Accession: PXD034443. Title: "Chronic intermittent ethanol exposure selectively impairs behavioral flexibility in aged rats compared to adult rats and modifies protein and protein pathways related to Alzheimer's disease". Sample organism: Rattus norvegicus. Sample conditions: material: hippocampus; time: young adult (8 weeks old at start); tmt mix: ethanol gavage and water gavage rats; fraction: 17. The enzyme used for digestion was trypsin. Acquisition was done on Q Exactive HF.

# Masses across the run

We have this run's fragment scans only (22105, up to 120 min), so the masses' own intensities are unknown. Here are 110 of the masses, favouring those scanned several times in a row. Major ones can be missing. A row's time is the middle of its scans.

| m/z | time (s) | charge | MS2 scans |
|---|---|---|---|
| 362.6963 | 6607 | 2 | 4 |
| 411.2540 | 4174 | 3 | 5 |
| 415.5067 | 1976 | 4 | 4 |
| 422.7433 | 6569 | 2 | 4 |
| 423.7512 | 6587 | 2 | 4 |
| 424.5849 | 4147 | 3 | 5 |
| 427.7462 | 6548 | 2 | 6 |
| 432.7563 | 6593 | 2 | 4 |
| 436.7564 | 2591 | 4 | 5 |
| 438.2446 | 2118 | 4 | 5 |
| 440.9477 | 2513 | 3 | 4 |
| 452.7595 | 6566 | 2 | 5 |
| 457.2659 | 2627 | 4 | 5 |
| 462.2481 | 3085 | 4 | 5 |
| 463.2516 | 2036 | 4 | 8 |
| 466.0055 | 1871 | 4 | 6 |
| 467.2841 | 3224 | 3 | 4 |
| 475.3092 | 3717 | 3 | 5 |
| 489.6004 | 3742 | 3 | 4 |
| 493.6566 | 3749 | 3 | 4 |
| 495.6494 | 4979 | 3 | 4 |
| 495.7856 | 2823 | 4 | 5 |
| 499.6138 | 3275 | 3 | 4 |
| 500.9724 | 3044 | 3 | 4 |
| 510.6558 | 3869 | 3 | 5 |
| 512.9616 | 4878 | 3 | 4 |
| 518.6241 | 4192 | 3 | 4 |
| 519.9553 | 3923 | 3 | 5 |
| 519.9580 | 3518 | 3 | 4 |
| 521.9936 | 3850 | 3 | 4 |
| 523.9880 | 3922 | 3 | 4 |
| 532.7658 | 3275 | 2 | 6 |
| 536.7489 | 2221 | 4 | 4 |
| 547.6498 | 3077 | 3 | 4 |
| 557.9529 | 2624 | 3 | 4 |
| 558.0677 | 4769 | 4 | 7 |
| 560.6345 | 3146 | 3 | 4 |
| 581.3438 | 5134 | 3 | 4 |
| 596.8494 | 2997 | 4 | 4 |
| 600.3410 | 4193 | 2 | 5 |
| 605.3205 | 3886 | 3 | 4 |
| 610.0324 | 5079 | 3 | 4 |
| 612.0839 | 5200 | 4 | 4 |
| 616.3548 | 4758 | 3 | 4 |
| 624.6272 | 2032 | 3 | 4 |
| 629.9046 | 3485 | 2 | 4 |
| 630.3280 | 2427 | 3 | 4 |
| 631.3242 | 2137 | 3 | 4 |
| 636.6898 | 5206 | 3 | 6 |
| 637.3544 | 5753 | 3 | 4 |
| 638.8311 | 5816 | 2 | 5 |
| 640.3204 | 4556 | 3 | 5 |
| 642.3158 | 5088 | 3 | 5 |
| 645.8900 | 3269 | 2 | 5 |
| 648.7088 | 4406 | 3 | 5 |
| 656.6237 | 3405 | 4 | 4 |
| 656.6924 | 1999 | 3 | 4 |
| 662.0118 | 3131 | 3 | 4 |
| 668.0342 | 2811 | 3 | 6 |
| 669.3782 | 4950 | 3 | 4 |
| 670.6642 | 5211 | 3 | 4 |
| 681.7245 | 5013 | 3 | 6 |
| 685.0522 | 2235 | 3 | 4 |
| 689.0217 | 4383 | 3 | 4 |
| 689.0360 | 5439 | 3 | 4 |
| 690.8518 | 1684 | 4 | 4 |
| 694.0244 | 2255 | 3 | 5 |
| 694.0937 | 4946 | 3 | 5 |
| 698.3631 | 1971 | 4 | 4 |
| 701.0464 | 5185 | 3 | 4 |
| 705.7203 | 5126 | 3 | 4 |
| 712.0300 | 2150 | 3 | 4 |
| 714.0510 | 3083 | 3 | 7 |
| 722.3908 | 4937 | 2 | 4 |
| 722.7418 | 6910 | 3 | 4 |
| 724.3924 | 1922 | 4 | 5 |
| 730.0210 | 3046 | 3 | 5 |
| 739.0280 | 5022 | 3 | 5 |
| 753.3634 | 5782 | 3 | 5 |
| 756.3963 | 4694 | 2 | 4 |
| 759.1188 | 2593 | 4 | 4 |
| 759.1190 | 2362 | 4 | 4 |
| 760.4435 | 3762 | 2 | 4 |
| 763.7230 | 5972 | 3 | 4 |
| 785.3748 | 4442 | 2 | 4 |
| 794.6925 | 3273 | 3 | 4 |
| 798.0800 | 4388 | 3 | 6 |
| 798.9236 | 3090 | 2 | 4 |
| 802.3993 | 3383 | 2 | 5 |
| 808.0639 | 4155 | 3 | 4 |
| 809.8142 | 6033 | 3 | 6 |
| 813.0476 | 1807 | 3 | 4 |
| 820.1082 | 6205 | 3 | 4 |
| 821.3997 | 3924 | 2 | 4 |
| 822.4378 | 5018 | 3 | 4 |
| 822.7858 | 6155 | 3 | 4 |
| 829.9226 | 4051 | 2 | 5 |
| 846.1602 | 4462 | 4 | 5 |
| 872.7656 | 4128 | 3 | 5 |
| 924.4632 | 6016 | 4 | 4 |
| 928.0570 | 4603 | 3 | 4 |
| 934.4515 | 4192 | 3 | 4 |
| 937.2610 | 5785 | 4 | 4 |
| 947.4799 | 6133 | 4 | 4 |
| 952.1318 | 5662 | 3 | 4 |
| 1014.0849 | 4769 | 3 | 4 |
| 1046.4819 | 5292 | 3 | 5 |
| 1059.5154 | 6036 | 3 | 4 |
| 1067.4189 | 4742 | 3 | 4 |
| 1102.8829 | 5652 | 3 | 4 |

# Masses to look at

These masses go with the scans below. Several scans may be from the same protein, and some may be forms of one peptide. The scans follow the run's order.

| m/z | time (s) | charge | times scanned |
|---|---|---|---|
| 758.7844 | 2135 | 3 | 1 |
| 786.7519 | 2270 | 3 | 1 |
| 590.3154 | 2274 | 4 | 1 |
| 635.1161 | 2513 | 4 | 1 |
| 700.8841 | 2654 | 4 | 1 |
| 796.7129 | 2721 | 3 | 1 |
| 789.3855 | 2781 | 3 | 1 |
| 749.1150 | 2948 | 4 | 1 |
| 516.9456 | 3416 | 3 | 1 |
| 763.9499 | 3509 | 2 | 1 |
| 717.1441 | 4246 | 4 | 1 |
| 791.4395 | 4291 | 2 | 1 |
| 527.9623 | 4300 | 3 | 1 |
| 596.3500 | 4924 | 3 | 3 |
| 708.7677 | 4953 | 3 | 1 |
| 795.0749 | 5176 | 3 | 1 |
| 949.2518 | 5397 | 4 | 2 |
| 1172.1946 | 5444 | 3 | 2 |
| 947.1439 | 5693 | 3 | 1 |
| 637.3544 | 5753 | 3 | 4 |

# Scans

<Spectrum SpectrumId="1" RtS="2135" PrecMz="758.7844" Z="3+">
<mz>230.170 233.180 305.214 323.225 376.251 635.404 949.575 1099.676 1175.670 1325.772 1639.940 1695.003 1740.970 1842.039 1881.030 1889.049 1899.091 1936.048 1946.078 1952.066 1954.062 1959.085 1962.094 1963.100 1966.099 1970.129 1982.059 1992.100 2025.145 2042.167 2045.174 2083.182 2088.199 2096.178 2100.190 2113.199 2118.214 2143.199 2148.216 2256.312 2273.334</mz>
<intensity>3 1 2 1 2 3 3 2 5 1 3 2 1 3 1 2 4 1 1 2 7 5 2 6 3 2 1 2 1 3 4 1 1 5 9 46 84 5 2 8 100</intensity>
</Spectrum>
Likeliest peptide: (+304.21)-AGFSK(+304.21)PEASRPSK(+304.21) - 90%
Protein: NADH:ubiquinone oxidoreductase subunit V3 (Ndufv3, G3V644)
What each peak is:
| m/z | ion |
|---|---|
| 1175.670 | y8 |
| 1899.091 | y12 |
| 949.575 | y6 |
| 1639.940 | b10 |
| 635.404 | y3 |
| 305.214 | intact tag |
| 376.251 | b1 |
| 1099.676 | b5 |
| 1695.003 | y10 |
| 1325.772 | b7 |

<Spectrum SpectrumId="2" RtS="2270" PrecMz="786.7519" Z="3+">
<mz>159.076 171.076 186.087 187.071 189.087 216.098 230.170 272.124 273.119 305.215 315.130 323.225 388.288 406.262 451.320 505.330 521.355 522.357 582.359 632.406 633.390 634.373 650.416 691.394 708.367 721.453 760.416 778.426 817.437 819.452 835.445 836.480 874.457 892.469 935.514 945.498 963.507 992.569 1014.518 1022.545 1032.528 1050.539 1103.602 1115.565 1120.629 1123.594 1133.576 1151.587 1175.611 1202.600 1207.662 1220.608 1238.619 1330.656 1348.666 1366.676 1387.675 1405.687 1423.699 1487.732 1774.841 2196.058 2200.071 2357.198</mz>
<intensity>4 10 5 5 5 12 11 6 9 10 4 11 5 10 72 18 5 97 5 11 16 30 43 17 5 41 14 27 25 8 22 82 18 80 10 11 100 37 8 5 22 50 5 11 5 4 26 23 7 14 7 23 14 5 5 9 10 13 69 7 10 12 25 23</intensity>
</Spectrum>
Likeliest peptide: (+304.21)-TVEGSGGASTSQGVDAQAK(+304.21) - 99%
Protein: General transcription and DNA repair factor IIH helicase/translocase subunit XPB (Ercc3, Q4G005)
What each peak is:
| m/z | ion |
|---|---|
| 963.507 | b8 |
| 522.357 | y2 |
| 836.480 | y5 |
| 892.469 | b7 |
| 451.320 | y1 |
| 1423.699 | b13 |
| 1050.539 | b9 |
| 650.416 | y3 |
| 721.453 | y4 |
| 992.569 | y7 |
| 634.373 | b3 |
| 778.426 | b5 |
| 1133.576 | b10-H2O |
| 817.437 | b6-H2O |
| 1220.608 | b11-H2O |
| 1151.587 | b10 |
| 1032.528 | b9-H2O |
| 835.445 | b6 |
| 505.330 | b2 |
| 874.457 | b7-H2O |
| 691.394 | b4 |
| 633.390 | y3-NH3 |
| 1238.619 | b11 |
| 760.416 | b5-H2O |
| 1405.687 | b13-H2O |
| 216.098 | int. SQ |
| 632.406 | y3-H2O |
| 945.498 | b8-H2O |
| 171.076 | int. ST-H2O |
| 935.514 | a8 |
| 406.262 | b1 |
| 305.215 | intact tag |
| 273.119 | int. SQG |
| 1366.676 | b12 |
| 819.452 | y5-NH3 |
| 1207.662 | y9 |
| 272.124 | int. GVD |
| 1103.602 | y8-NH3 |
| 186.087 | int. QG |
| 189.087 | int. ST |
| 1120.629 | y8 |
| 1348.666 | b12-H2O |
| 1022.545 | a9 |
| 187.071 | int. EG |
| 1123.594 | a10 |
| 159.076 | int. AS |
| 315.130 | int. DAQ |

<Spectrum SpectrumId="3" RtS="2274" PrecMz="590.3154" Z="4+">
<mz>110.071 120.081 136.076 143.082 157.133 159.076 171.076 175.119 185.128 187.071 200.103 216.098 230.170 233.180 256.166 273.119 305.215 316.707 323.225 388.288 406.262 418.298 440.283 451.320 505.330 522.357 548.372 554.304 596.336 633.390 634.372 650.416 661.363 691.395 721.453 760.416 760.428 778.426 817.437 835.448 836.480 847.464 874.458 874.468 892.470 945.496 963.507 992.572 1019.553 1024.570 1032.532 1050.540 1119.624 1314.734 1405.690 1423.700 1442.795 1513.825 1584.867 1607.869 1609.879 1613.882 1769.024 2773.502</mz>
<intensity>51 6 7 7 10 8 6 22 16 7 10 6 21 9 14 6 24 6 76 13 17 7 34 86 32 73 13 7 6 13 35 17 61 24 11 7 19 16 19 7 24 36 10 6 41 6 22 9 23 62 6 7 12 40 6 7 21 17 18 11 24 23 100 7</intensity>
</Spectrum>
The same neutral mass as scan 2, in a different charge state and at about the same time. Shared peaks include that scan's b9, b13, y1, y2, y3, y4, y5 and y7.
Likeliest peptide: (+304.21)-TVEGSGGASTSQGVDAQAK(+304.21) - 99%
Protein: General transcription and DNA repair factor IIH helicase/translocase subunit XPB (Ercc3, Q4G005)
What each peak is:
| m/z | ion |
|---|---|
| 451.320 | y1 |
| 522.357 | y2 |
| 892.470 | b7 |
| 634.372 | b3 |
| 505.330 | b2 |
| 305.215 | intact tag |
| 691.395 | b4 |
| 836.480 | y5 |
| 963.507 | b8 |
| 817.437 | b6-H2O |
| 406.262 | b1 |
| 650.416 | y3 |
| 778.426 | b5 |
| 633.390 | y3-NH3 |
| 721.453 | y4 |
| 874.458 | b7-H2O |
| 992.572 | y7 |
| 760.416 | b5-H2O |
| 1050.540 | b9 |
| 835.448 | b6 |
| 1423.700 | b13 |
| 216.098 | int. GAS |
| 945.496 | b8-H2O |
| 1032.532 | b9-H2O |
| 1405.690 | b13-H2O |
| 273.119 | int. SQG |

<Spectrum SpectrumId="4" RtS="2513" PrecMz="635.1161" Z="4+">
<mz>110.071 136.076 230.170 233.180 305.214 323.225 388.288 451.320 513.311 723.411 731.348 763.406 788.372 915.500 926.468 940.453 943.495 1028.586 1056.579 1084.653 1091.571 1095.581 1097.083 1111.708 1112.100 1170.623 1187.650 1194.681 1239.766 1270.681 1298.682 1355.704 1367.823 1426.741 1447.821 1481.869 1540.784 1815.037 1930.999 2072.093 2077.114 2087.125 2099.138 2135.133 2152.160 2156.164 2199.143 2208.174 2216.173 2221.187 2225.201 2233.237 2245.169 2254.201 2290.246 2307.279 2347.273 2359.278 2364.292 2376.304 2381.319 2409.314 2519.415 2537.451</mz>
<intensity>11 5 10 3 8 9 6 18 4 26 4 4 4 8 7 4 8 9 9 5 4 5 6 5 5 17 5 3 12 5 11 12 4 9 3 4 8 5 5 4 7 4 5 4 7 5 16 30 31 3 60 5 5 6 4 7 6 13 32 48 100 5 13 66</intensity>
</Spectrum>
Likeliest peptide: (+304.21)-RFDGYLNQGANNK(+304.21)K(+304.21) - 99%
Protein: Arachidonate--CoA ligase (Slc27a4, A6JTS4)
What each peak is:
| m/z | ion |
|---|---|
| 2537.451 | precursor |
| 723.411 | b3 |
| 451.320 | y1 |
| 1170.623 | b7 |
| 1239.766 | y6 |
| 1355.704 | b9 |
| 1298.682 | b8 |
| 1056.579 | b6 |
| 1028.586 | a6 |
| 1426.741 | b10 |
| 943.495 | b5 |
| 915.500 | a5 |
| 1540.784 | b11 |
| 305.214 | intact tag |
| 2077.114 | y13 |
| 926.468 | b5-NH3 |
| 136.076 | Y immonium |
| 1270.681 | a8 |
| 1815.037 | y11 |
| 1111.708 | y4 |
| 1481.869 | y8 |
| 763.406 | b4-NH3 |
| 1367.823 | y7 |
| 2087.125 | b13 |

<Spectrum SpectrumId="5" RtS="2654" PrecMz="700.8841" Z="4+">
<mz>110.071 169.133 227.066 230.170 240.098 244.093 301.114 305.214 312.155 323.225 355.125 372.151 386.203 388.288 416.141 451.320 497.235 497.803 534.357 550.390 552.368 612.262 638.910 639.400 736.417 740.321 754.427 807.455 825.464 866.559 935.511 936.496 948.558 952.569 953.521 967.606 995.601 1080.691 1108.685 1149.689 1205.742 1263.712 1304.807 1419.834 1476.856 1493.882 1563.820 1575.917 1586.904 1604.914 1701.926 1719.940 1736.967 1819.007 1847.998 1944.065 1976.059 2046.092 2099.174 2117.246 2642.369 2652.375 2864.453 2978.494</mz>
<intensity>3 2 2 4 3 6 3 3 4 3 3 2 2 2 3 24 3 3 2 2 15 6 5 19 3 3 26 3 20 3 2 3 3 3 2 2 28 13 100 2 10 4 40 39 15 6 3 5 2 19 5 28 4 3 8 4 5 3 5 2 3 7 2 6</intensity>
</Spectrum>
Likeliest peptide: (+304.21)-EK(+304.21)EIPVDGQDQQADSTK(+304.21) - 99%
Protein: RAS protein activator like 2 (Rasal2, A0A8I6ABU3)
What each peak is:
| m/z | ion |
|---|---|
| 1108.685 | b4 |
| 1304.807 | b6 |
| 1419.834 | b7 |
| 1719.940 | b10 |
| 995.601 | b3 |
| 754.427 | y4 |
| 451.320 | y1 |
| 825.464 | y5 |
| 1604.914 | b9 |
| 639.400 | y3 |
| 552.368 | y2 |
| 1476.856 | b8 |
| 1080.691 | a4 |
| 1205.742 | b5 |
| 1847.998 | b11 |
| 612.262 | int. PVDGQD |
| 244.093 | int. QD |
| 1976.059 | b12 |
| 1701.926 | b10-H2O |
| 312.155 | int. PVD |
| 736.417 | y4-H2O |
| 305.214 | intact tag |
| 807.455 | y5-H2O |
| 301.114 | int. DGQ |
| 936.496 | y6-NH3 |
| 866.559 | b2 |
| 497.235 | int. PVDGQ |
| 416.141 | int. DGQD |
| 1586.904 | b9-H2O |
| 953.521 | y6 |
| 967.606 | a3 |
| 372.151 | int. QDQ |
| 534.357 | y2-H2O |
| 935.511 | y6-H2O |

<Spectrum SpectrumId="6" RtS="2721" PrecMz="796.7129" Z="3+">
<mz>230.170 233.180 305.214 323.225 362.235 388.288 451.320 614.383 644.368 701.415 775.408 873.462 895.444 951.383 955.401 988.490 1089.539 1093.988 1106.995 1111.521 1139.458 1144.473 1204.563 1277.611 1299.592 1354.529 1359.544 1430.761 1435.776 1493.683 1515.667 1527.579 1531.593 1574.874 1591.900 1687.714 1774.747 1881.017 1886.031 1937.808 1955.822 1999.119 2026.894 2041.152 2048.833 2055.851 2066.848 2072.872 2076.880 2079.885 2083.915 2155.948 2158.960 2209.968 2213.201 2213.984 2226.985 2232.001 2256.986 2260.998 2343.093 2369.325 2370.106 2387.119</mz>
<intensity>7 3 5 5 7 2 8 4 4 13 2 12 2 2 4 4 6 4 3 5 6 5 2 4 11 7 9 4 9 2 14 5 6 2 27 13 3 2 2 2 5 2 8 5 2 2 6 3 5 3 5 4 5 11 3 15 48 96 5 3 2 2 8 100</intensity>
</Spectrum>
Likeliest peptide: (+304.21)-GPGQMTTNADTDGDSYK(+304.21) and a sodium ion in place of a proton (+21.982 Da), position not fixed by the fragments - 90%
Protein: Beta-adducin (Add2, Q05764)
What each peak is:
| m/z | ion |
|---|---|
| 1515.667 | b12 |
| 1687.714 | b14 |
| 701.415 | y3 |
| 873.462 | y5 |
| 1299.592 | b10 |
| 451.320 | y1 |
| 2026.894 | y16 |
| 362.235 | b1 |
| 1089.539 | y7 |
| 305.214 | intact tag |
| 644.368 | b4 |
| 614.383 | y2 |
| 988.490 | y6 |
| 1774.747 | b15 |
| 1937.808 | b16 |
| 775.408 | b5 |

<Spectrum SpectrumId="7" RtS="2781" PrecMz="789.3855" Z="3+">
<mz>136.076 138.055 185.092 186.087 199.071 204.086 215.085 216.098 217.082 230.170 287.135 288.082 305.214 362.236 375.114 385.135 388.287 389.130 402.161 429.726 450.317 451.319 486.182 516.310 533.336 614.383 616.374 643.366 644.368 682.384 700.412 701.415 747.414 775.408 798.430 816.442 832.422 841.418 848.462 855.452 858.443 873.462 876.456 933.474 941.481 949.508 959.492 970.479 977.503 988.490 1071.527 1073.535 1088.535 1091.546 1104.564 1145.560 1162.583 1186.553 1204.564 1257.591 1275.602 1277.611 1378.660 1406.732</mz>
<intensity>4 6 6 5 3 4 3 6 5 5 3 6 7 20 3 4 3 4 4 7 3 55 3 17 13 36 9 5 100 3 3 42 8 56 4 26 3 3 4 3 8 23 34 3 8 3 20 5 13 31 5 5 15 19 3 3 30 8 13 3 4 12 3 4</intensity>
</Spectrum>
Relative to scan 6, the neutral mass is about 21.98 Da lighter. The peaks in common include that scan's b1, b4, b5, y1, y2, y3, y5 and y6. Shifted by that mass: that scan's b10 to 1277.611.
Likeliest peptide: (+304.21)-GPGQMTTNADTDGDSYK(+304.21) - 99%
Protein: Beta-adducin (Add2, Q05764)
What each peak is:
| m/z | ion |
|---|---|
| 644.368 | b4 |
| 775.408 | b5 |
| 451.319 | y1 |
| 701.415 | y3 |
| 614.383 | y2 |
| 876.456 | b6 |
| 988.490 | y6 |
| 1162.583 | b9 |
| 816.442 | y4 |
| 873.462 | y5 |
| 362.236 | b1 |
| 959.492 | b7-H2O |
| 1091.546 | b8 |
| 516.310 | b3 |
| 977.503 | b7 |
| 1204.564 | y8 |
| 1277.611 | b10 |
| 616.374 | a4 |
| 1186.553 | y8-H2O |
| 747.414 | a5 |
| 858.443 | b6-H2O |
| 305.214 | intact tag |
| 216.098 | int. TN |
| 288.082 | int. DGD |
| 217.082 | int. DT |
| 970.479 | y6-H2O |
| 1073.535 | b8-H2O |
| 186.087 | int. GQ |
| 1071.527 | y7-H2O |
| 389.130 | int. DTDG |
| 136.076 | Y immonium |
| 848.462 | a6 |
| 798.430 | y4-H2O |
| 402.161 | int. TNAD |
| 1275.602 | y9 |
| 1378.660 | b11 |
| 1257.591 | y9-H2O |
| 855.452 | y5-H2O |
| 287.135 | int. TNA |
| 375.114 | int. DGDS |
| 949.508 | a7 |
| 1145.560 | b9-NH3 |
| 199.071 | int. DT-H2O |

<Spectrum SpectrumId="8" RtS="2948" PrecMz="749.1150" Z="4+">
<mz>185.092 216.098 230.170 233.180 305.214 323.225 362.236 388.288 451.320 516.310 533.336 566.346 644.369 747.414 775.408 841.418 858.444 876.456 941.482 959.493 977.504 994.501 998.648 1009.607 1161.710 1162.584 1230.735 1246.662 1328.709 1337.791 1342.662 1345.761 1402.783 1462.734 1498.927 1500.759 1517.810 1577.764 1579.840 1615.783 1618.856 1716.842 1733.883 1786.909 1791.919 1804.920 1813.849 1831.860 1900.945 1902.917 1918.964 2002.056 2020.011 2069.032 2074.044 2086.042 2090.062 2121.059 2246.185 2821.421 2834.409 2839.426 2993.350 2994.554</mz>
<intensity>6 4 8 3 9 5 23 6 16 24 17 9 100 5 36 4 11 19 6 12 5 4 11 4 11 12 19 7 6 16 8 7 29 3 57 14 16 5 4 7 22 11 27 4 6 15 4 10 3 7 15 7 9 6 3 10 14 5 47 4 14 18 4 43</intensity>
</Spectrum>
Compared with scan 7, the neutral mass is about 627.30 Da heavier. The peaks in common include that scan's b1, b3, b4, b5, b6, b7, b9 and y1. Shifted by that mass: that scan's y3 to 1328.709 (y5 here), y5 to 1500.759 (y7 here), y6 to 1615.783 (y8 here), y8 to 1831.860 (y10 here).
Likeliest peptide: (+304.21)-GPGQMTTNADTDGDS(+79.97)YK(+304.21)DK(+304.21) - 99%
Protein: Beta-adducin (Add2, Q05764)
What each peak is:
| m/z | ion |
|---|---|
| 644.369 | b4 |
| 775.408 | b5 |
| 1402.783 | y7-H3PO4 |
| 1733.883 | y10-H3PO4 |
| 516.310 | b3 |
| 362.236 | b1 |
| 1618.856 | y9-H3PO4 |
| 1230.735 | y5-H3PO4 |
| 876.456 | b6 |
| 451.320 | y1 |
| 1517.810 | y8-H3PO4 |
| 1918.964 | y12-H3PO4 |
| 1804.920 | y11-H3PO4 |
| 1500.759 | y7 |
| 959.493 | b7-H2O |
| 1162.584 | b9 |
| 1716.842 | y9 |
| 1161.710 | y4 |
| 858.444 | b6-H2O |
| 998.648 | y3 |
| 1831.860 | y10 |
| 2020.011 | y13-H3PO4 |
| 566.346 | y2 |
| 305.214 | intact tag |
| 1345.761 | y6-H3PO4 |
| 1615.783 | y8 |
| 1328.709 | y5 |
| 747.414 | a5 |
| 977.504 | b7 |
| 2121.059 | y14-H3PO4 |
| 1813.849 | y10-H2O |
| 216.098 | int. TN |

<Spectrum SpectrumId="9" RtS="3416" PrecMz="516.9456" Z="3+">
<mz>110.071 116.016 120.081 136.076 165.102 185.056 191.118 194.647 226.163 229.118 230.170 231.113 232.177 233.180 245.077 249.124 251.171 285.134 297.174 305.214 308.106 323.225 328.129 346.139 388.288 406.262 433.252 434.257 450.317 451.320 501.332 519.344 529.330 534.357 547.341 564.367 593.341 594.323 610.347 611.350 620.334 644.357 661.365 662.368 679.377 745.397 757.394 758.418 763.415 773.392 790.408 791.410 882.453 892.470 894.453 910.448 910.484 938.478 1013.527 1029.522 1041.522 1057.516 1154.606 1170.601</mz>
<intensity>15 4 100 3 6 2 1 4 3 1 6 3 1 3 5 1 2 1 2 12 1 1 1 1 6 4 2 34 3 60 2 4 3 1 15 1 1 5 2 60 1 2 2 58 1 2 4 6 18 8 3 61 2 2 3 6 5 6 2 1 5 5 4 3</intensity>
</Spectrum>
Likeliest peptide: (+304.21)-EIDEFC(+57.02)K(+304.21) - 99%
Protein: Sorbitol dehydrogenase (Sord, P27867)
What each peak is:
| m/z | ion |
|---|---|
| 120.081 | F immonium |
| 791.410 | b4 |
| 451.320 | y1 |
| 611.350 | y2 |
| 662.368 | b3 |
| 434.257 | b1 |
| 763.415 | a4 |
| 547.341 | b2 |
| 305.214 | intact tag |
| 773.392 | b4-H2O |
| 758.418 | y3 |
| 938.478 | b5 |
| 245.077 | int. DE |
| 594.323 | y2-NH3 |
| 910.484 | a5 |
| 519.344 | a2 |
| 406.262 | a1 |
| 226.163 | y1 2+ |
| 529.330 | b2-H2O |
| 644.357 | b3-H2O |
| 229.118 | int. ID |
| 308.106 | int. FC(+57.02) |
| 593.341 | y2-H2O |
Likely interfering peptide: (+304.21)-EWHHFLVVNM(+15.99)K(+304.21), 4+, precursor 516.79. Ions: b2 620.334, b3 757.394, b4 894.453, b5 1041.522, b6 1154.606

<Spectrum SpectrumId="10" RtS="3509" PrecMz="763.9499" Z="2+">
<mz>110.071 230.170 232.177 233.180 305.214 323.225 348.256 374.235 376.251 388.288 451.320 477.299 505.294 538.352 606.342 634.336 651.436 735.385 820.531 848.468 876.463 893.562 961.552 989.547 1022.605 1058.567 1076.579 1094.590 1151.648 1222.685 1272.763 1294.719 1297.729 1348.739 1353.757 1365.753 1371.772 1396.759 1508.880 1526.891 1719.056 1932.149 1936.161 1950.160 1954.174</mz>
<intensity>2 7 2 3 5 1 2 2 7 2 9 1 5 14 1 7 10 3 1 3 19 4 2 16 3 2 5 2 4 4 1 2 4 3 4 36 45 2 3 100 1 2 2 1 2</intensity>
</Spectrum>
Likeliest peptide: (+304.21)-AEEELLSK(+304.21) - 99%
Protein: MAP7 domain-containing protein 2 (Map7d2, D4A4L4)
What each peak is:
| m/z | ion |
|---|---|
| 1526.891 | precursor |
| 876.463 | b5 |
| 989.547 | b6 |
| 538.352 | y2 |
| 651.436 | y3 |
| 451.320 | y1 |
| 634.336 | b3 |
| 376.251 | b1 |
| 305.214 | intact tag |
| 1076.579 | b7 |
| 505.294 | b2 |
| 893.562 | y5 |
| 1151.648 | y7 |
| 1022.605 | y6 |
| 848.468 | a5 |
| 348.256 | a1 |
| 1058.567 | b7-H2O |
| 961.552 | a6 |
| 606.342 | a3 |
| 477.299 | a2 |

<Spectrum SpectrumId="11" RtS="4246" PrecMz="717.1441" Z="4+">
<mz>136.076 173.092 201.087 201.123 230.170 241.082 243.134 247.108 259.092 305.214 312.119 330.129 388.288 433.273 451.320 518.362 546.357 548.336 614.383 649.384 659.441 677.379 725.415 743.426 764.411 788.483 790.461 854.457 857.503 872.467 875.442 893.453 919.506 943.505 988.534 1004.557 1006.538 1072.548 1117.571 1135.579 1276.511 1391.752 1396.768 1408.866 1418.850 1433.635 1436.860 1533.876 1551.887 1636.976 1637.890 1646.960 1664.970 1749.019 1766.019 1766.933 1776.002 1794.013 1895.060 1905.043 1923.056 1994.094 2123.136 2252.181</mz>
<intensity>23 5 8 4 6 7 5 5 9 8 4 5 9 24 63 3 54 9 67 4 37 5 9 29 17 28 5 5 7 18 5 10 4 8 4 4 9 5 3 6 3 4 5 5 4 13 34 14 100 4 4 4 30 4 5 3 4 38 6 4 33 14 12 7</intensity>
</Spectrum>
Likeliest peptide: (+304.21)-QILESEK(+304.21)DLEEAEEYK(+304.21) - 99%
Protein: Tubulin-specific chaperone A (Tbca, Q6PEC1)
What each peak is:
| m/z | ion |
|---|---|
| 1551.887 | b8 |
| 614.383 | y2 |
| 451.320 | y1 |
| 546.357 | b2 |
| 1794.013 | b10 |
| 659.441 | b3 |
| 1436.860 | b7 |
| 1923.056 | b11 |
| 1664.970 | b9 |
| 743.426 | y3 |
| 788.483 | b4 |
| 433.273 | b1 |
| 136.076 | Y immonium |
| 872.467 | y4 |
| 764.411 | int. SEK(+304.21)D |
| 1994.094 | b12 |
| 1533.876 | b8-H2O |
| 2123.136 | b13 |
| 259.092 | int. EE |
| 548.336 | int. K(+304.21)D |
| 725.415 | y3-H2O |
| 305.214 | intact tag |
| 943.505 | y5 |
| 201.087 | int. EA |
| 2252.181 | b14 |
| 857.503 | b5-H2O |
| 241.082 | int. EE-H2O |
| 1895.060 | a11 |
| 243.134 | int. LE |
| 790.461 | int. EK(+304.21)DL |
| 854.457 | y4-H2O |
| 677.379 | int. EK(+304.21)D |
| 1766.019 | a10 |
| 173.092 | int. EA-CO |
| 1072.548 | y6 |
| 330.129 | int. EEA |
| 1408.866 | a7 |
| 1776.002 | b10-H2O |
| 1905.043 | b11-H2O |
| 1004.557 | b6 |
| 312.119 | int. EEA-H2O |
| 1636.976 | a9 |
| 649.384 | int. SEK(+304.21) |
| 1418.850 | b7-H2O |
| 1646.960 | b9-H2O |
| 518.362 | a2 |

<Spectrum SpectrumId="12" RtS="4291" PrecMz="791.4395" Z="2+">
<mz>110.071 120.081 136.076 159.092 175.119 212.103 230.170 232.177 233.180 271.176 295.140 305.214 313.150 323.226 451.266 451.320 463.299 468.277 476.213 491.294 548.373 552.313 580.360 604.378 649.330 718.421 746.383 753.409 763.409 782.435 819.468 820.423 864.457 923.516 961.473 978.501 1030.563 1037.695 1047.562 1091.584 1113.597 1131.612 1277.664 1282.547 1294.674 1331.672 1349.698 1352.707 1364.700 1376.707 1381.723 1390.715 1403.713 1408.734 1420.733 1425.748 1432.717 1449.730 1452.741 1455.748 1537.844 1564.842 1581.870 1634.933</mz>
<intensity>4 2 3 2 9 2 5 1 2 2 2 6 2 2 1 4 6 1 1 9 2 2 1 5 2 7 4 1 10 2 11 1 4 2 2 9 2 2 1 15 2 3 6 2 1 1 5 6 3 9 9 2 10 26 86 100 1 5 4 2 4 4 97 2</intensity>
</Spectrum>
Likeliest peptide: (+304.21)-WLNTPNTYLR - 99%
Protein: Beta-adducin (Add2, Q05764)
What each peak is:
| m/z | ion |
|---|---|
| 1581.870 | precursor |
| 1091.584 | y9 |
| 819.468 | b4 |
| 763.409 | y6 |
| 978.501 | y8 |
| 491.294 | b1 |
| 175.119 | y1 |
| 718.421 | b3 |
| 305.214 | intact tag |
| 463.299 | a1 |
| 604.378 | b2 |
| 864.457 | y7 |
| 746.383 | y6-NH3 |
| 1131.612 | b7 |
| 136.076 | Y immonium |
| 961.473 | y8-NH3 |
| 313.150 | int. NTP |
| 271.176 | y2-NH3 |
| 1113.597 | b7-H2O |
| 1030.563 | b6 |
| 782.435 | precursor-H2O 2+ |
| 295.140 | int. NTP-H2O |
| 649.330 | y5-NH3 |
| 159.092 | W immonium |
| 552.313 | y4 |
| 1294.674 | b8 |
| 476.213 | int. PNTY |
| 451.266 | y3 |

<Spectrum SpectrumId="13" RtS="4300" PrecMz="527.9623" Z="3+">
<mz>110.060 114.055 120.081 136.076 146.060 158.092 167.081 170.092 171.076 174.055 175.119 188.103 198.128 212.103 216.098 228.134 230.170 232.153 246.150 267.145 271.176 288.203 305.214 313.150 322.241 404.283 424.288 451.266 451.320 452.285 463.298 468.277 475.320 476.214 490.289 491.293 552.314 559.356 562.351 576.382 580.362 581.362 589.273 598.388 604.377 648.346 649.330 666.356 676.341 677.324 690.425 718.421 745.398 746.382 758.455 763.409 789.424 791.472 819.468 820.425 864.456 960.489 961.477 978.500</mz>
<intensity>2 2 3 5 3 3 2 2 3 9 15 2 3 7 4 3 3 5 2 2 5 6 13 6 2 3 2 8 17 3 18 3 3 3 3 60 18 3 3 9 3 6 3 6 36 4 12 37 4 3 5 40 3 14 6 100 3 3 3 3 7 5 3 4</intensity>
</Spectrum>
The same neutral mass as scan 12, in a different charge state and at about the same time. The peaks in common include that scan's b3, b4, y1, y3, y4, y6, y7 and y8.
Likeliest peptide: (+304.21)-WLNTPNTYLR - 99%
Protein: Beta-adducin (Add2, Q05764)
What each peak is:
| m/z | ion |
|---|---|
| 763.409 | y6 |
| 491.293 | b1 |
| 718.421 | b3 |
| 666.356 | y5 |
| 604.377 | b2 |
| 463.298 | a1 |
| 552.314 | y4 |
| 175.119 | y1 |
| 746.382 | y6-NH3 |
| 305.214 | intact tag |
| 649.330 | y5-NH3 |
| 576.382 | a2 |
| 451.266 | y3 |
| 212.103 | int. PN |
| 864.456 | y7 |
| 288.203 | y2 |
| 313.150 | int. NTP |
| 690.425 | a3 |
| 271.176 | y2-NH3 |
| 136.076 | Y immonium |
| 960.489 | y8-H2O |
| 978.500 | y8 |
| 648.346 | y5-H2O |
| 216.098 | int. NT |
| 819.468 | b4 |
| 961.477 | y8-NH3 |
| 745.398 | y6-H2O |
| 228.134 | int. LN |
| 791.472 | a4 |
| 158.092 | y1-NH3 |
| 476.214 | int. PNTY |
| 188.103 | int. NT-CO |

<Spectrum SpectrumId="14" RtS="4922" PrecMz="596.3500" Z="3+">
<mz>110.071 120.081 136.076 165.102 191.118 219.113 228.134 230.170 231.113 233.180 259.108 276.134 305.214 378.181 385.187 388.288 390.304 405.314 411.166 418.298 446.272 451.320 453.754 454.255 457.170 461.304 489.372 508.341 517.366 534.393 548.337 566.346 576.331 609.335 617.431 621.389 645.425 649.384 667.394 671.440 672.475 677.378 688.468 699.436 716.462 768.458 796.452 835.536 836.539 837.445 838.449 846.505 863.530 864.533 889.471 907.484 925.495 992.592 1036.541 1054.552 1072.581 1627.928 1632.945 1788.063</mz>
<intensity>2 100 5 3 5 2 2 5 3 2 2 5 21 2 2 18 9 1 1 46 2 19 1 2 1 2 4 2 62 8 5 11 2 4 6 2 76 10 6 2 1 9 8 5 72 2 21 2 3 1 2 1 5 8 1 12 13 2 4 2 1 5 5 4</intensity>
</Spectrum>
Likeliest peptide: (+304.21)-LVQAFQFT(-18.01)DK(+304.21) - 65%
Protein: Peroxiredoxin-1 (Prdx1, Q63716), if the peptide is right
What each peak is:
| m/z | ion |
|---|---|
| 120.081 | F immonium |
| 645.425 | b3 |
| 716.462 | b4 |
| 517.366 | b2 |
| 418.298 | b1 |
| 796.452 | y4 |
| 305.214 | intact tag |
| 451.320 | y1 |
| 907.484 | y5-NH3 |
| 566.346 | y2 |
| 649.384 | y3 |
| 390.304 | a1 |
| 688.468 | a4 |
| 617.431 | a3 |
| 191.118 | int. AF-CO |
| 863.530 | b5 |
| 699.436 | b4-NH3 |
| 548.337 | y2-H2O |
| 276.134 | int. FQ |
| 489.372 | a2 |
| 231.113 | int. FT(-18.01) |
| 1054.552 | y6-NH3 |
| 835.536 | a5 |
| 228.134 | int. VQ |
| 219.113 | int. AF |
| 454.255 | y5-H2O 2+ 13C |
| 453.754 | y5-H2O 2+ |
| 846.505 | b5-NH3 |

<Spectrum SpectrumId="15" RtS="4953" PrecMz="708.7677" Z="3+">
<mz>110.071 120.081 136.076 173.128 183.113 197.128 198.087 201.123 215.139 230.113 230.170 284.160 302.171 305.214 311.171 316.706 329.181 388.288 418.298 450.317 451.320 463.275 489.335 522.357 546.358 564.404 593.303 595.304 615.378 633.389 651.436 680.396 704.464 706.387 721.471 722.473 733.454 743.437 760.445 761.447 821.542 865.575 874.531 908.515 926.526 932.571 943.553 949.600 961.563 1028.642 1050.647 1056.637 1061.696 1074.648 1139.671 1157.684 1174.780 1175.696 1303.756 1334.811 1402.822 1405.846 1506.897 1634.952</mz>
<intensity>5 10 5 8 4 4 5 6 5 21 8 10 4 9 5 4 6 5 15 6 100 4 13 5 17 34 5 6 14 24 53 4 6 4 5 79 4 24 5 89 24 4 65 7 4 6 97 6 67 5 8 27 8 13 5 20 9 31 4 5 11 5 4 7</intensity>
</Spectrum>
Likeliest peptide: (+304.21)-LAGSQLSITQVASIK(+304.21) - 99%
Protein: RAS protein activator like 2 (Rasal2, A0A8I6ABU3)
What each peak is:
| m/z | ion |
|---|---|
| 451.320 | y1 |
| 943.553 | b7-H2O |
| 761.447 | b5 |
| 722.473 | y4 |
| 961.563 | b7 |
| 874.531 | b6 |
| 651.436 | y3 |
| 564.404 | y2 |
| 1175.696 | b9 |
| 1056.637 | b8-H2O |
| 743.437 | b5-H2O |
| 633.389 | b4 |
| 821.542 | y5 |
| 230.113 | int. TQ |
| 1157.684 | b9-H2O |
| 546.358 | b3 |
| 418.298 | b1 |
| 615.378 | b4-H2O |
| 1074.648 | b8 |
| 489.335 | b2 |
| 1402.822 | b11 |
| 284.160 | int. SIT-H2O |
| 305.214 | intact tag |
| 1050.647 | y7 |
| 173.128 | int. LS-CO |
| 329.181 | int. SQL |
| 949.600 | y6 |
| 201.123 | int. LS |
| 704.464 | y4-H2O |
| 932.571 | y6-NH3 |
| 215.139 | int. IT |
| 311.171 | int. SQL-H2O |
| 733.454 | a5 |
| 183.113 | int. LS-H2O |
| 1303.756 | b10 |
| 302.171 | int. SIT |
| 197.128 | int. IT-H2O |

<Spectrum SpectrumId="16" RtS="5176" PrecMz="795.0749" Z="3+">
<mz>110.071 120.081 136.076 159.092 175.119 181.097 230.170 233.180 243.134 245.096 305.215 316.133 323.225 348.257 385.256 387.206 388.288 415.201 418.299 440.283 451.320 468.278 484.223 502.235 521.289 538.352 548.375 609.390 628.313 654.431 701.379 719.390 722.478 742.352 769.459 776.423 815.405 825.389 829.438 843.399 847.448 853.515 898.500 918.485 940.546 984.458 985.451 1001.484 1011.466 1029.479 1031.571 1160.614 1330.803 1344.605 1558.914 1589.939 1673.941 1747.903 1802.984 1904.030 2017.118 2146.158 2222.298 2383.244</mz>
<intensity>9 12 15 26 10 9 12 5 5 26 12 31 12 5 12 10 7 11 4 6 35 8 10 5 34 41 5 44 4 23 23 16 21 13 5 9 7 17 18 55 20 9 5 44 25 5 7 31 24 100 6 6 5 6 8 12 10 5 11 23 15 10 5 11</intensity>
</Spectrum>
Likeliest peptide: (+304.21)-YC(+57.02)NTWPM(+15.99)AVSMLASK(+304.21) - 99%
Protein: Sorbitol dehydrogenase (Sord, P27867)
What each peak is:
| m/z | ion |
|---|---|
| 1029.479 | b5 |
| 843.399 | b4 |
| 609.390 | y3 |
| 538.352 | y2 |
| 451.320 | y1 |
| 1001.484 | a5 |
| 316.133 | int. PM(+15.99)A |
| 245.096 | int. PM(+15.99) |
| 159.092 | W immonium |
| 940.546 | y6 |
| 1011.466 | b5-H2O |
| 722.478 | y4 |
| 825.389 | b4-H2O |
| 136.076 | Y immonium |
| 742.352 | b3 |
| 305.215 | intact tag |
| 415.201 | int. PM(+15.99)AV |
| 853.515 | y5 |
| 468.278 | b1 |
| 815.405 | a4 |
| 1344.605 | b8 |
| 440.283 | a1 |
| 502.235 | int. PM(+15.99)AVS |
| 628.313 | b2 |

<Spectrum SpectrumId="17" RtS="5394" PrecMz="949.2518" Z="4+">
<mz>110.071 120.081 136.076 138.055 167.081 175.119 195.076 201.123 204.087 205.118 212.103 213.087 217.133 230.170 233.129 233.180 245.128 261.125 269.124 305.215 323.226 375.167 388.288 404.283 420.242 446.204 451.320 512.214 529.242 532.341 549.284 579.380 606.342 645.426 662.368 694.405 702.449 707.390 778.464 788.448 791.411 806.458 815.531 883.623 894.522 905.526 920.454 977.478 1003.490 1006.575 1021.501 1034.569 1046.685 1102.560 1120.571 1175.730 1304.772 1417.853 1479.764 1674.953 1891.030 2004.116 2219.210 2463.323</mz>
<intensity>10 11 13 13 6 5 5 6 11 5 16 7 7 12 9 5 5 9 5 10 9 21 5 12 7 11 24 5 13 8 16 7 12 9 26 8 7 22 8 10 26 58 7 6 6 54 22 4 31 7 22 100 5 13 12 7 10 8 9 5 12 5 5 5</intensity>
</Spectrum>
Likeliest peptide: (+304.21)-DELEETVPNPFSQLTDQELEEYK(+304.21)K(+304.21) - 99%
Protein: Beta-adducin (Add2, Q05764)
What each peak is:
| m/z | ion |
|---|---|
| 1003.490 | b6-H2O |
| 662.368 | b3 |
| 791.411 | b4 |
| 451.320 | y1 |
| 1021.501 | b6 |
| 920.454 | b5 |
| 549.284 | b2 |
| 136.076 | Y immonium |
| 1102.560 | b7-H2O |
| 1120.571 | b7 |
| 1891.030 | y10 |
| 120.081 | F immonium |
| 446.204 | int. NPFS |
| 305.215 | intact tag |
| 1304.772 | y5 |
| 1417.853 | y6 |
| 1175.730 | y4 |
| 420.242 | b1 |
| 883.623 | y2 |
| 2004.116 | y11 |
| 2219.210 | y13 |
| 1046.685 | y3 |
| 2463.323 | y15 |
| 1674.953 | y8 |

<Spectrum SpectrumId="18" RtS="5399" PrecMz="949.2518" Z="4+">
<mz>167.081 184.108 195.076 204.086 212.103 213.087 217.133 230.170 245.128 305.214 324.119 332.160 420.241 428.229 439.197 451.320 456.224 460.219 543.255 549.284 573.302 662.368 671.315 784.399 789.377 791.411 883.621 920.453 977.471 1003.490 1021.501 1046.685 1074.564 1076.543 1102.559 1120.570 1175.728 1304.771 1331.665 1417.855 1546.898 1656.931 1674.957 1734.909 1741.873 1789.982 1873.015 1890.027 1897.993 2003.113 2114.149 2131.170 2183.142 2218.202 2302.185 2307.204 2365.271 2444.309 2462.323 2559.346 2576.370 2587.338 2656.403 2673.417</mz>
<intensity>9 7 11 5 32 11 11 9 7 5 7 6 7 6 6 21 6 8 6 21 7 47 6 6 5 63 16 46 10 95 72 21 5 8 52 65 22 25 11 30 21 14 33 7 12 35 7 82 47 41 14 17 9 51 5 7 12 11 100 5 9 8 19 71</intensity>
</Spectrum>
Same precursor as scan 17 and at about the same time. Shared peaks include that scan's b7, y1, y2, y3, y4, y5, y6 and y8.
Likeliest peptide: (+304.21)-DELEETVPNPFSQLTDQELEEYK(+304.21)K(+304.21) - 99%
Protein: Beta-adducin (Add2, Q05764)
What each peak is:
| m/z | ion |
|---|---|
| 1003.490 | b6-H2O |
| 1021.501 | b6 |
| 1120.570 | b7 |
| 791.411 | b4 |
| 1102.559 | b7-H2O |
| 662.368 | b3 |
| 920.453 | b5 |
| 1789.982 | y9 |
| 1674.957 | y8 |
| 212.103 | int. PN |
| 1417.855 | y6 |
| 1304.771 | y5 |
| 1175.728 | y4 |
| 549.284 | b2 |
| 1546.898 | y7 |
| 451.320 | y1 |
| 1046.685 | y3 |
| 2656.403 | y17-H2O |
| 883.621 | y2 |
| 1656.931 | y8-H2O |
| 2114.149 | y12-H2O |
| 217.133 | int. PF-CO |
| 1331.665 | b9 |
| 460.219 | int. PFSQ |
| 1873.015 | y10-H2O |
| 573.302 | int. PFSQL |
| 420.241 | b1 |
| 245.128 | int. PF |
| 184.108 | int. PN-CO |
| 332.160 | int. PFS |
| 456.224 | int. PNPF |
| 671.315 | int. PNPFSQ |
| 543.255 | int. PNPFS |
| 305.214 | intact tag |
| 2559.346 | y16-H2O |

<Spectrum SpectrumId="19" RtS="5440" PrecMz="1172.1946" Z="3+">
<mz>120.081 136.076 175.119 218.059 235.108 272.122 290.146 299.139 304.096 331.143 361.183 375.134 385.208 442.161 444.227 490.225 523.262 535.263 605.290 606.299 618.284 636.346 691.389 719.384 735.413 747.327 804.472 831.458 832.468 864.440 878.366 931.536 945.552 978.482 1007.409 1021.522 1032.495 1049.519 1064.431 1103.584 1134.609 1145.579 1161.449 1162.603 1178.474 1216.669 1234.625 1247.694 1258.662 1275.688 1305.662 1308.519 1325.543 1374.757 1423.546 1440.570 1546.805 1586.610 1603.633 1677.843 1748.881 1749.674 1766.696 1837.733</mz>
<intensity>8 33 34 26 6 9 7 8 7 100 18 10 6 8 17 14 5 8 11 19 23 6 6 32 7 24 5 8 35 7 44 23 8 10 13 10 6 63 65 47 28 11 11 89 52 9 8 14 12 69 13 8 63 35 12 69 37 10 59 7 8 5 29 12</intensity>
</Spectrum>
Likeliest peptide: C(+57.02)GLLPVSHNALLVGDMAYYDFNGEMEQEADR - 99%
Protein: Beta-adducin (Add2, Q05764)
What each peak is:
| m/z | ion |
|---|---|
| 331.143 | b3 |
| 1162.603 | b11 |
| 1440.570 | y12 |
| 1275.688 | b12 |
| 1064.431 | y9 |
| 1325.543 | y11 |
| 1049.519 | b10 |
| 1603.633 | y13 |
| 1178.474 | y10 |
| 878.366 | y7 |
| 1546.805 | b15 |
| 1374.757 | b13 |
| 175.119 | y1 |
| 136.076 | Y immonium |
| 1766.696 | y14 |
| 1134.609 | a11 |
| 218.059 | b2 |
| 747.327 | y6 |
| 618.284 | y5 |
| 606.299 | int. PVSHNA |
| 361.183 | y3 |
| 444.227 | b4 |
| 1247.694 | a12 |
| 490.225 | y4 |
| 1007.409 | y8 |
| 1258.662 | b12-NH3 |
| 1423.546 | y12-NH3 |
| 1837.733 | y15 |
| 1145.579 | b11-NH3 |
| 1161.449 | y10-NH3 |
| 1021.522 | a10 |
| 1586.610 | y13-NH3 |
| 375.134 | int. GDMA |
| 978.482 | b9 |
| 272.122 | int. VGD |
| 1308.519 | y11-NH3 |
| 442.161 | int. YYD |
| 535.263 | int. PVSHN |
| 1748.881 | b17 |
| 120.081 | F immonium |
| 290.146 | y2 |
| 864.440 | b8 |
| 1677.843 | b16 |
| 304.096 | int. GDM |
| 1032.495 | b10-NH3 |
| 385.208 | int. LVGD |
| 235.108 | int. AY |
| 1749.674 | y14-NH3 |

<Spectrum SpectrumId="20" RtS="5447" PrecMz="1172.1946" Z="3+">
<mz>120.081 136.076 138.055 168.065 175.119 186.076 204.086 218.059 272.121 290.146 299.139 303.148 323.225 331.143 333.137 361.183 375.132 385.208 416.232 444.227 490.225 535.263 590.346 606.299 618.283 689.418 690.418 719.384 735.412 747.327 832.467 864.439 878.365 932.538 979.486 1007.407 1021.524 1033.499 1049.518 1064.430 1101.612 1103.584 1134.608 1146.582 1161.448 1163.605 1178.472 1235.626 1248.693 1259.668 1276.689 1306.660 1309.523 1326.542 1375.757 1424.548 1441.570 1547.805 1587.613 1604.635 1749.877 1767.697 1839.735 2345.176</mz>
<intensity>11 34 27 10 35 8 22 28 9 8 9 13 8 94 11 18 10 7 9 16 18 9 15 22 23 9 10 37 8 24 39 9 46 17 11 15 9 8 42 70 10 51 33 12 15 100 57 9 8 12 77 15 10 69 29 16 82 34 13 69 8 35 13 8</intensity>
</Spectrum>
The same precursor as scan 19 and at about the same time. The peaks in common include that scan's y3, y4, y5, y6, y7, y8, y9 and y10.
Likeliest peptide: C(+57.02)GLLPVSHNALLVGDMAYYDFNGEMEQEADR - 99%
Protein: Beta-adducin (Add2, Q05764)
What each peak is:
| m/z | ion |
|---|---|
| 331.143 | b3 |
| 1064.430 | y9 |
| 1178.472 | y10 |
| 878.365 | y7 |
| 1049.518 | b10 |
| 175.119 | y1 |
| 136.076 | Y immonium |
| 218.059 | b2 |
| 747.327 | y6 |
| 618.283 | y5 |
| 606.299 | int. PVSHNA |
| 361.183 | y3 |
| 490.225 | y4 |
| 444.227 | b4 |
| 1161.448 | y10-NH3 |
| 1007.407 | y8 |
| 303.148 | a3 |
| 120.081 | F immonium |
| 375.132 | int. GDMA |
| 535.263 | int. PVSHN |
| 864.439 | b8 |
| 416.232 | a4 |
| 1021.524 | a10 |
| 290.146 | y2 |
| 385.208 | int. LVGD |

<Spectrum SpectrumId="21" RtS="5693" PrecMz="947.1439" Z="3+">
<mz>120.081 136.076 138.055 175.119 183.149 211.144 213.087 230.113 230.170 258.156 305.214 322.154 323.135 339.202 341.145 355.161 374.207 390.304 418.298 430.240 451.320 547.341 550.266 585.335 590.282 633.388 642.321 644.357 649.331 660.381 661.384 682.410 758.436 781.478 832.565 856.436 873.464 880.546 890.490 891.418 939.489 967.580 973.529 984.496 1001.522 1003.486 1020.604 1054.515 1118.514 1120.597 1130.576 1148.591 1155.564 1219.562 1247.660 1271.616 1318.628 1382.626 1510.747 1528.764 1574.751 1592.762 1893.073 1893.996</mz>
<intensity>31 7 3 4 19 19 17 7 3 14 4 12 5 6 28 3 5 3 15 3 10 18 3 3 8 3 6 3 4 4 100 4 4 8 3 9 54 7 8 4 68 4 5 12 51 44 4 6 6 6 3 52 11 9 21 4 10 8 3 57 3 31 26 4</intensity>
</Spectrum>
Likeliest peptide: (+304.21)-IENPN(+0.98)QFVPLYTDPQEVLDM(+15.99)R - 99%
Protein: Beta-adducin (Add2, Q05764)
What each peak is:
| m/z | ion |
|---|---|
| 661.384 | b3 |
| 939.489 | y8-CH4SO |
| 1528.764 | y13-CH4SO |
| 873.464 | b5 |
| 1148.591 | b7 |
| 1001.522 | b6 |
| 1003.486 | y8 |
| 1592.762 | y13 |
| 120.081 | F immonium |
| 341.145 | int. ENP |
| 1247.660 | b8 |
| 183.149 | int. PL-CO |
| 211.144 | int. PL |
| 547.341 | b2 |
| 213.087 | int. PN(+0.98) |
| 418.298 | b1 |
| 258.156 | y2-CH4SO |
| 322.154 | y2 |
| 984.496 | b6-NH3 |
| 1155.564 | y10-CH4SO |
| 1318.628 | y11-CH4SO |
| 856.436 | b5-NH3 |
| 1219.562 | y10 |
| 590.282 | int. PLYTD |
| 1382.626 | y11 |
| 136.076 | Y immonium |
| 1118.514 | y9 |
| 1054.515 | y9-CH4SO |
| 1120.597 | a7 |
| 374.207 | int. PLY |
| 323.135 | int. ENP-H2O |
| 973.529 | a6 |
| 649.331 | y5 |
| 305.214 | intact tag |
| 175.119 | y1 |
| 758.436 | b4 |
| 633.388 | a3 |
| 1130.576 | b7-H2O |
| 550.266 | y4 |
| 355.161 | int. PQE |
| 644.357 | b3-NH3 |
| 585.335 | y5-CH4SO |
| 390.304 | a1 |
| 1574.751 | y13-H2O |

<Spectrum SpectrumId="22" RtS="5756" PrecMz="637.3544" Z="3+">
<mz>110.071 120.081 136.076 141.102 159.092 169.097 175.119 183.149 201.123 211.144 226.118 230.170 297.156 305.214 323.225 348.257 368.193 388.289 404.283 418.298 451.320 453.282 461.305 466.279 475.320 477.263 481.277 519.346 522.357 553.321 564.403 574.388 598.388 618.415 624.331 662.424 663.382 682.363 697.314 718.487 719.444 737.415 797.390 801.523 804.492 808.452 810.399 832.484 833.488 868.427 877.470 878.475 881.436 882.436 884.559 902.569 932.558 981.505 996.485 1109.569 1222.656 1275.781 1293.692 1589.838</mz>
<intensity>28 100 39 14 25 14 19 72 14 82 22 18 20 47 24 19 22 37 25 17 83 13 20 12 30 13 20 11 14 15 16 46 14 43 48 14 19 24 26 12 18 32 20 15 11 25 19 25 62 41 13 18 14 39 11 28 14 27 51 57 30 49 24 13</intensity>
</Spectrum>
Likeliest peptide: (+304.21)-GLVSGNVVALFMENR - 85%
Protein: Arachidonate--CoA ligase (Slc27a4, A6JTS4)
What each peak is:
| m/z | ion |
|---|---|
| 120.081 | F immonium |
| 305.214 | intact tag |
| 574.388 | b3 |
| 475.320 | b2 |
| 832.484 | b6 |
| 175.119 | y1 |
| 804.492 | a6 |

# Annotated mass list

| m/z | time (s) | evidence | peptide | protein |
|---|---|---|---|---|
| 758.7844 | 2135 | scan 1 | (+304.21)-AGFSK(+304.21)PEASRPSK(+304.21) | Ndufv3 |
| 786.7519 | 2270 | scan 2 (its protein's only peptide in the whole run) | (+304.21)-TVEGSGGASTSQGVDAQAK(+304.21) | Ercc3 (rests on one peptide) |
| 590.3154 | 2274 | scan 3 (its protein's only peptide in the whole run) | (+304.21)-TVEGSGGASTSQGVDAQAK(+304.21) | Ercc3 (rests on one peptide) |
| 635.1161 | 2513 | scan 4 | (+304.21)-RFDGYLNQGANNK(+304.21)K(+304.21) | Slc27a4 |
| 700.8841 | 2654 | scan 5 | (+304.21)-EK(+304.21)EIPVDGQDQQADSTK(+304.21) | Rasal2 |
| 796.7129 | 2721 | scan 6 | (+304.21)-GPGQMTTNADTDGDSYK(+304.21), carrying a sodium ion in place of a proton (+21.982 Da) at an undetermined site | Add2 |
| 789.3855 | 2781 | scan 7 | (+304.21)-GPGQMTTNADTDGDSYK(+304.21) | Add2 |
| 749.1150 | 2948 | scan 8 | (+304.21)-GPGQMTTNADTDGDS(+79.97)YK(+304.21)DK(+304.21) | Add2 |
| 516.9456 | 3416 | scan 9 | (+304.21)-EIDEFC(+57.02)K(+304.21) | Sord |
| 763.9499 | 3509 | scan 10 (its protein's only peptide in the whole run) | (+304.21)-AEEELLSK(+304.21) | Map7d2 (rests on one peptide) |
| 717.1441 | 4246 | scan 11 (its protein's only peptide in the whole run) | (+304.21)-QILESEK(+304.21)DLEEAEEYK(+304.21) | Tbca (rests on one peptide) |
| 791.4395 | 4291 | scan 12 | (+304.21)-WLNTPNTYLR | Add2 |
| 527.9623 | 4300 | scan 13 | (+304.21)-WLNTPNTYLR | Add2 |
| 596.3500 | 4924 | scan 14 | (+304.21)-LVQAFQFT(-18.01)DK(+304.21) (uncertain) | Prdx1, if the peptide is right |
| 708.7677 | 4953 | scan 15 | (+304.21)-LAGSQLSITQVASIK(+304.21) | Rasal2 |
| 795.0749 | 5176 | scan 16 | (+304.21)-YC(+57.02)NTWPM(+15.99)AVSMLASK(+304.21) | Sord |
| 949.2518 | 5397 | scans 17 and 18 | (+304.21)-DELEETVPNPFSQLTDQELEEYK(+304.21)K(+304.21) | Add2 |
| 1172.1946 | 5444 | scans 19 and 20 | C(+57.02)GLLPVSHNALLVGDMAYYDFNGEMEQEADR | Add2 |
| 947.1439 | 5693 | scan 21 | (+304.21)-IENPN(+0.98)QFVPLYTDPQEVLDM(+15.99)R | Add2 |
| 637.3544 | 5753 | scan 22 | (+304.21)-GLVSGNVVALFMENR | Slc27a4 |

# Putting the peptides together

- Scans 4 and 22: 2 peptides of Arachidonate--CoA ligase (Slc27a4, A6JTS4). These scans cover residues 122-136 and 459-472 of its 643 residues.
- Scans 5 and 15: 2 peptides of RAS protein activator like 2 (Rasal2, A0A8I6ABU3). These scans cover residues 108-124 and 873-887 of its 1332 residues.
- Scans 6, 7, 8, 12, 13, 17, 18, 19, 20 and 21: 6 peptides of Beta-adducin (Add2, Q05764). These scans cover residues 241-271, 433-442, 479-499, 547-570 and 664-682 of its 725 residues.
- Scans 9 and 16: 2 peptides of Sorbitol dehydrogenase (Sord, P27867). These scans cover residues 101-107 and 300-314 of its 357 residues.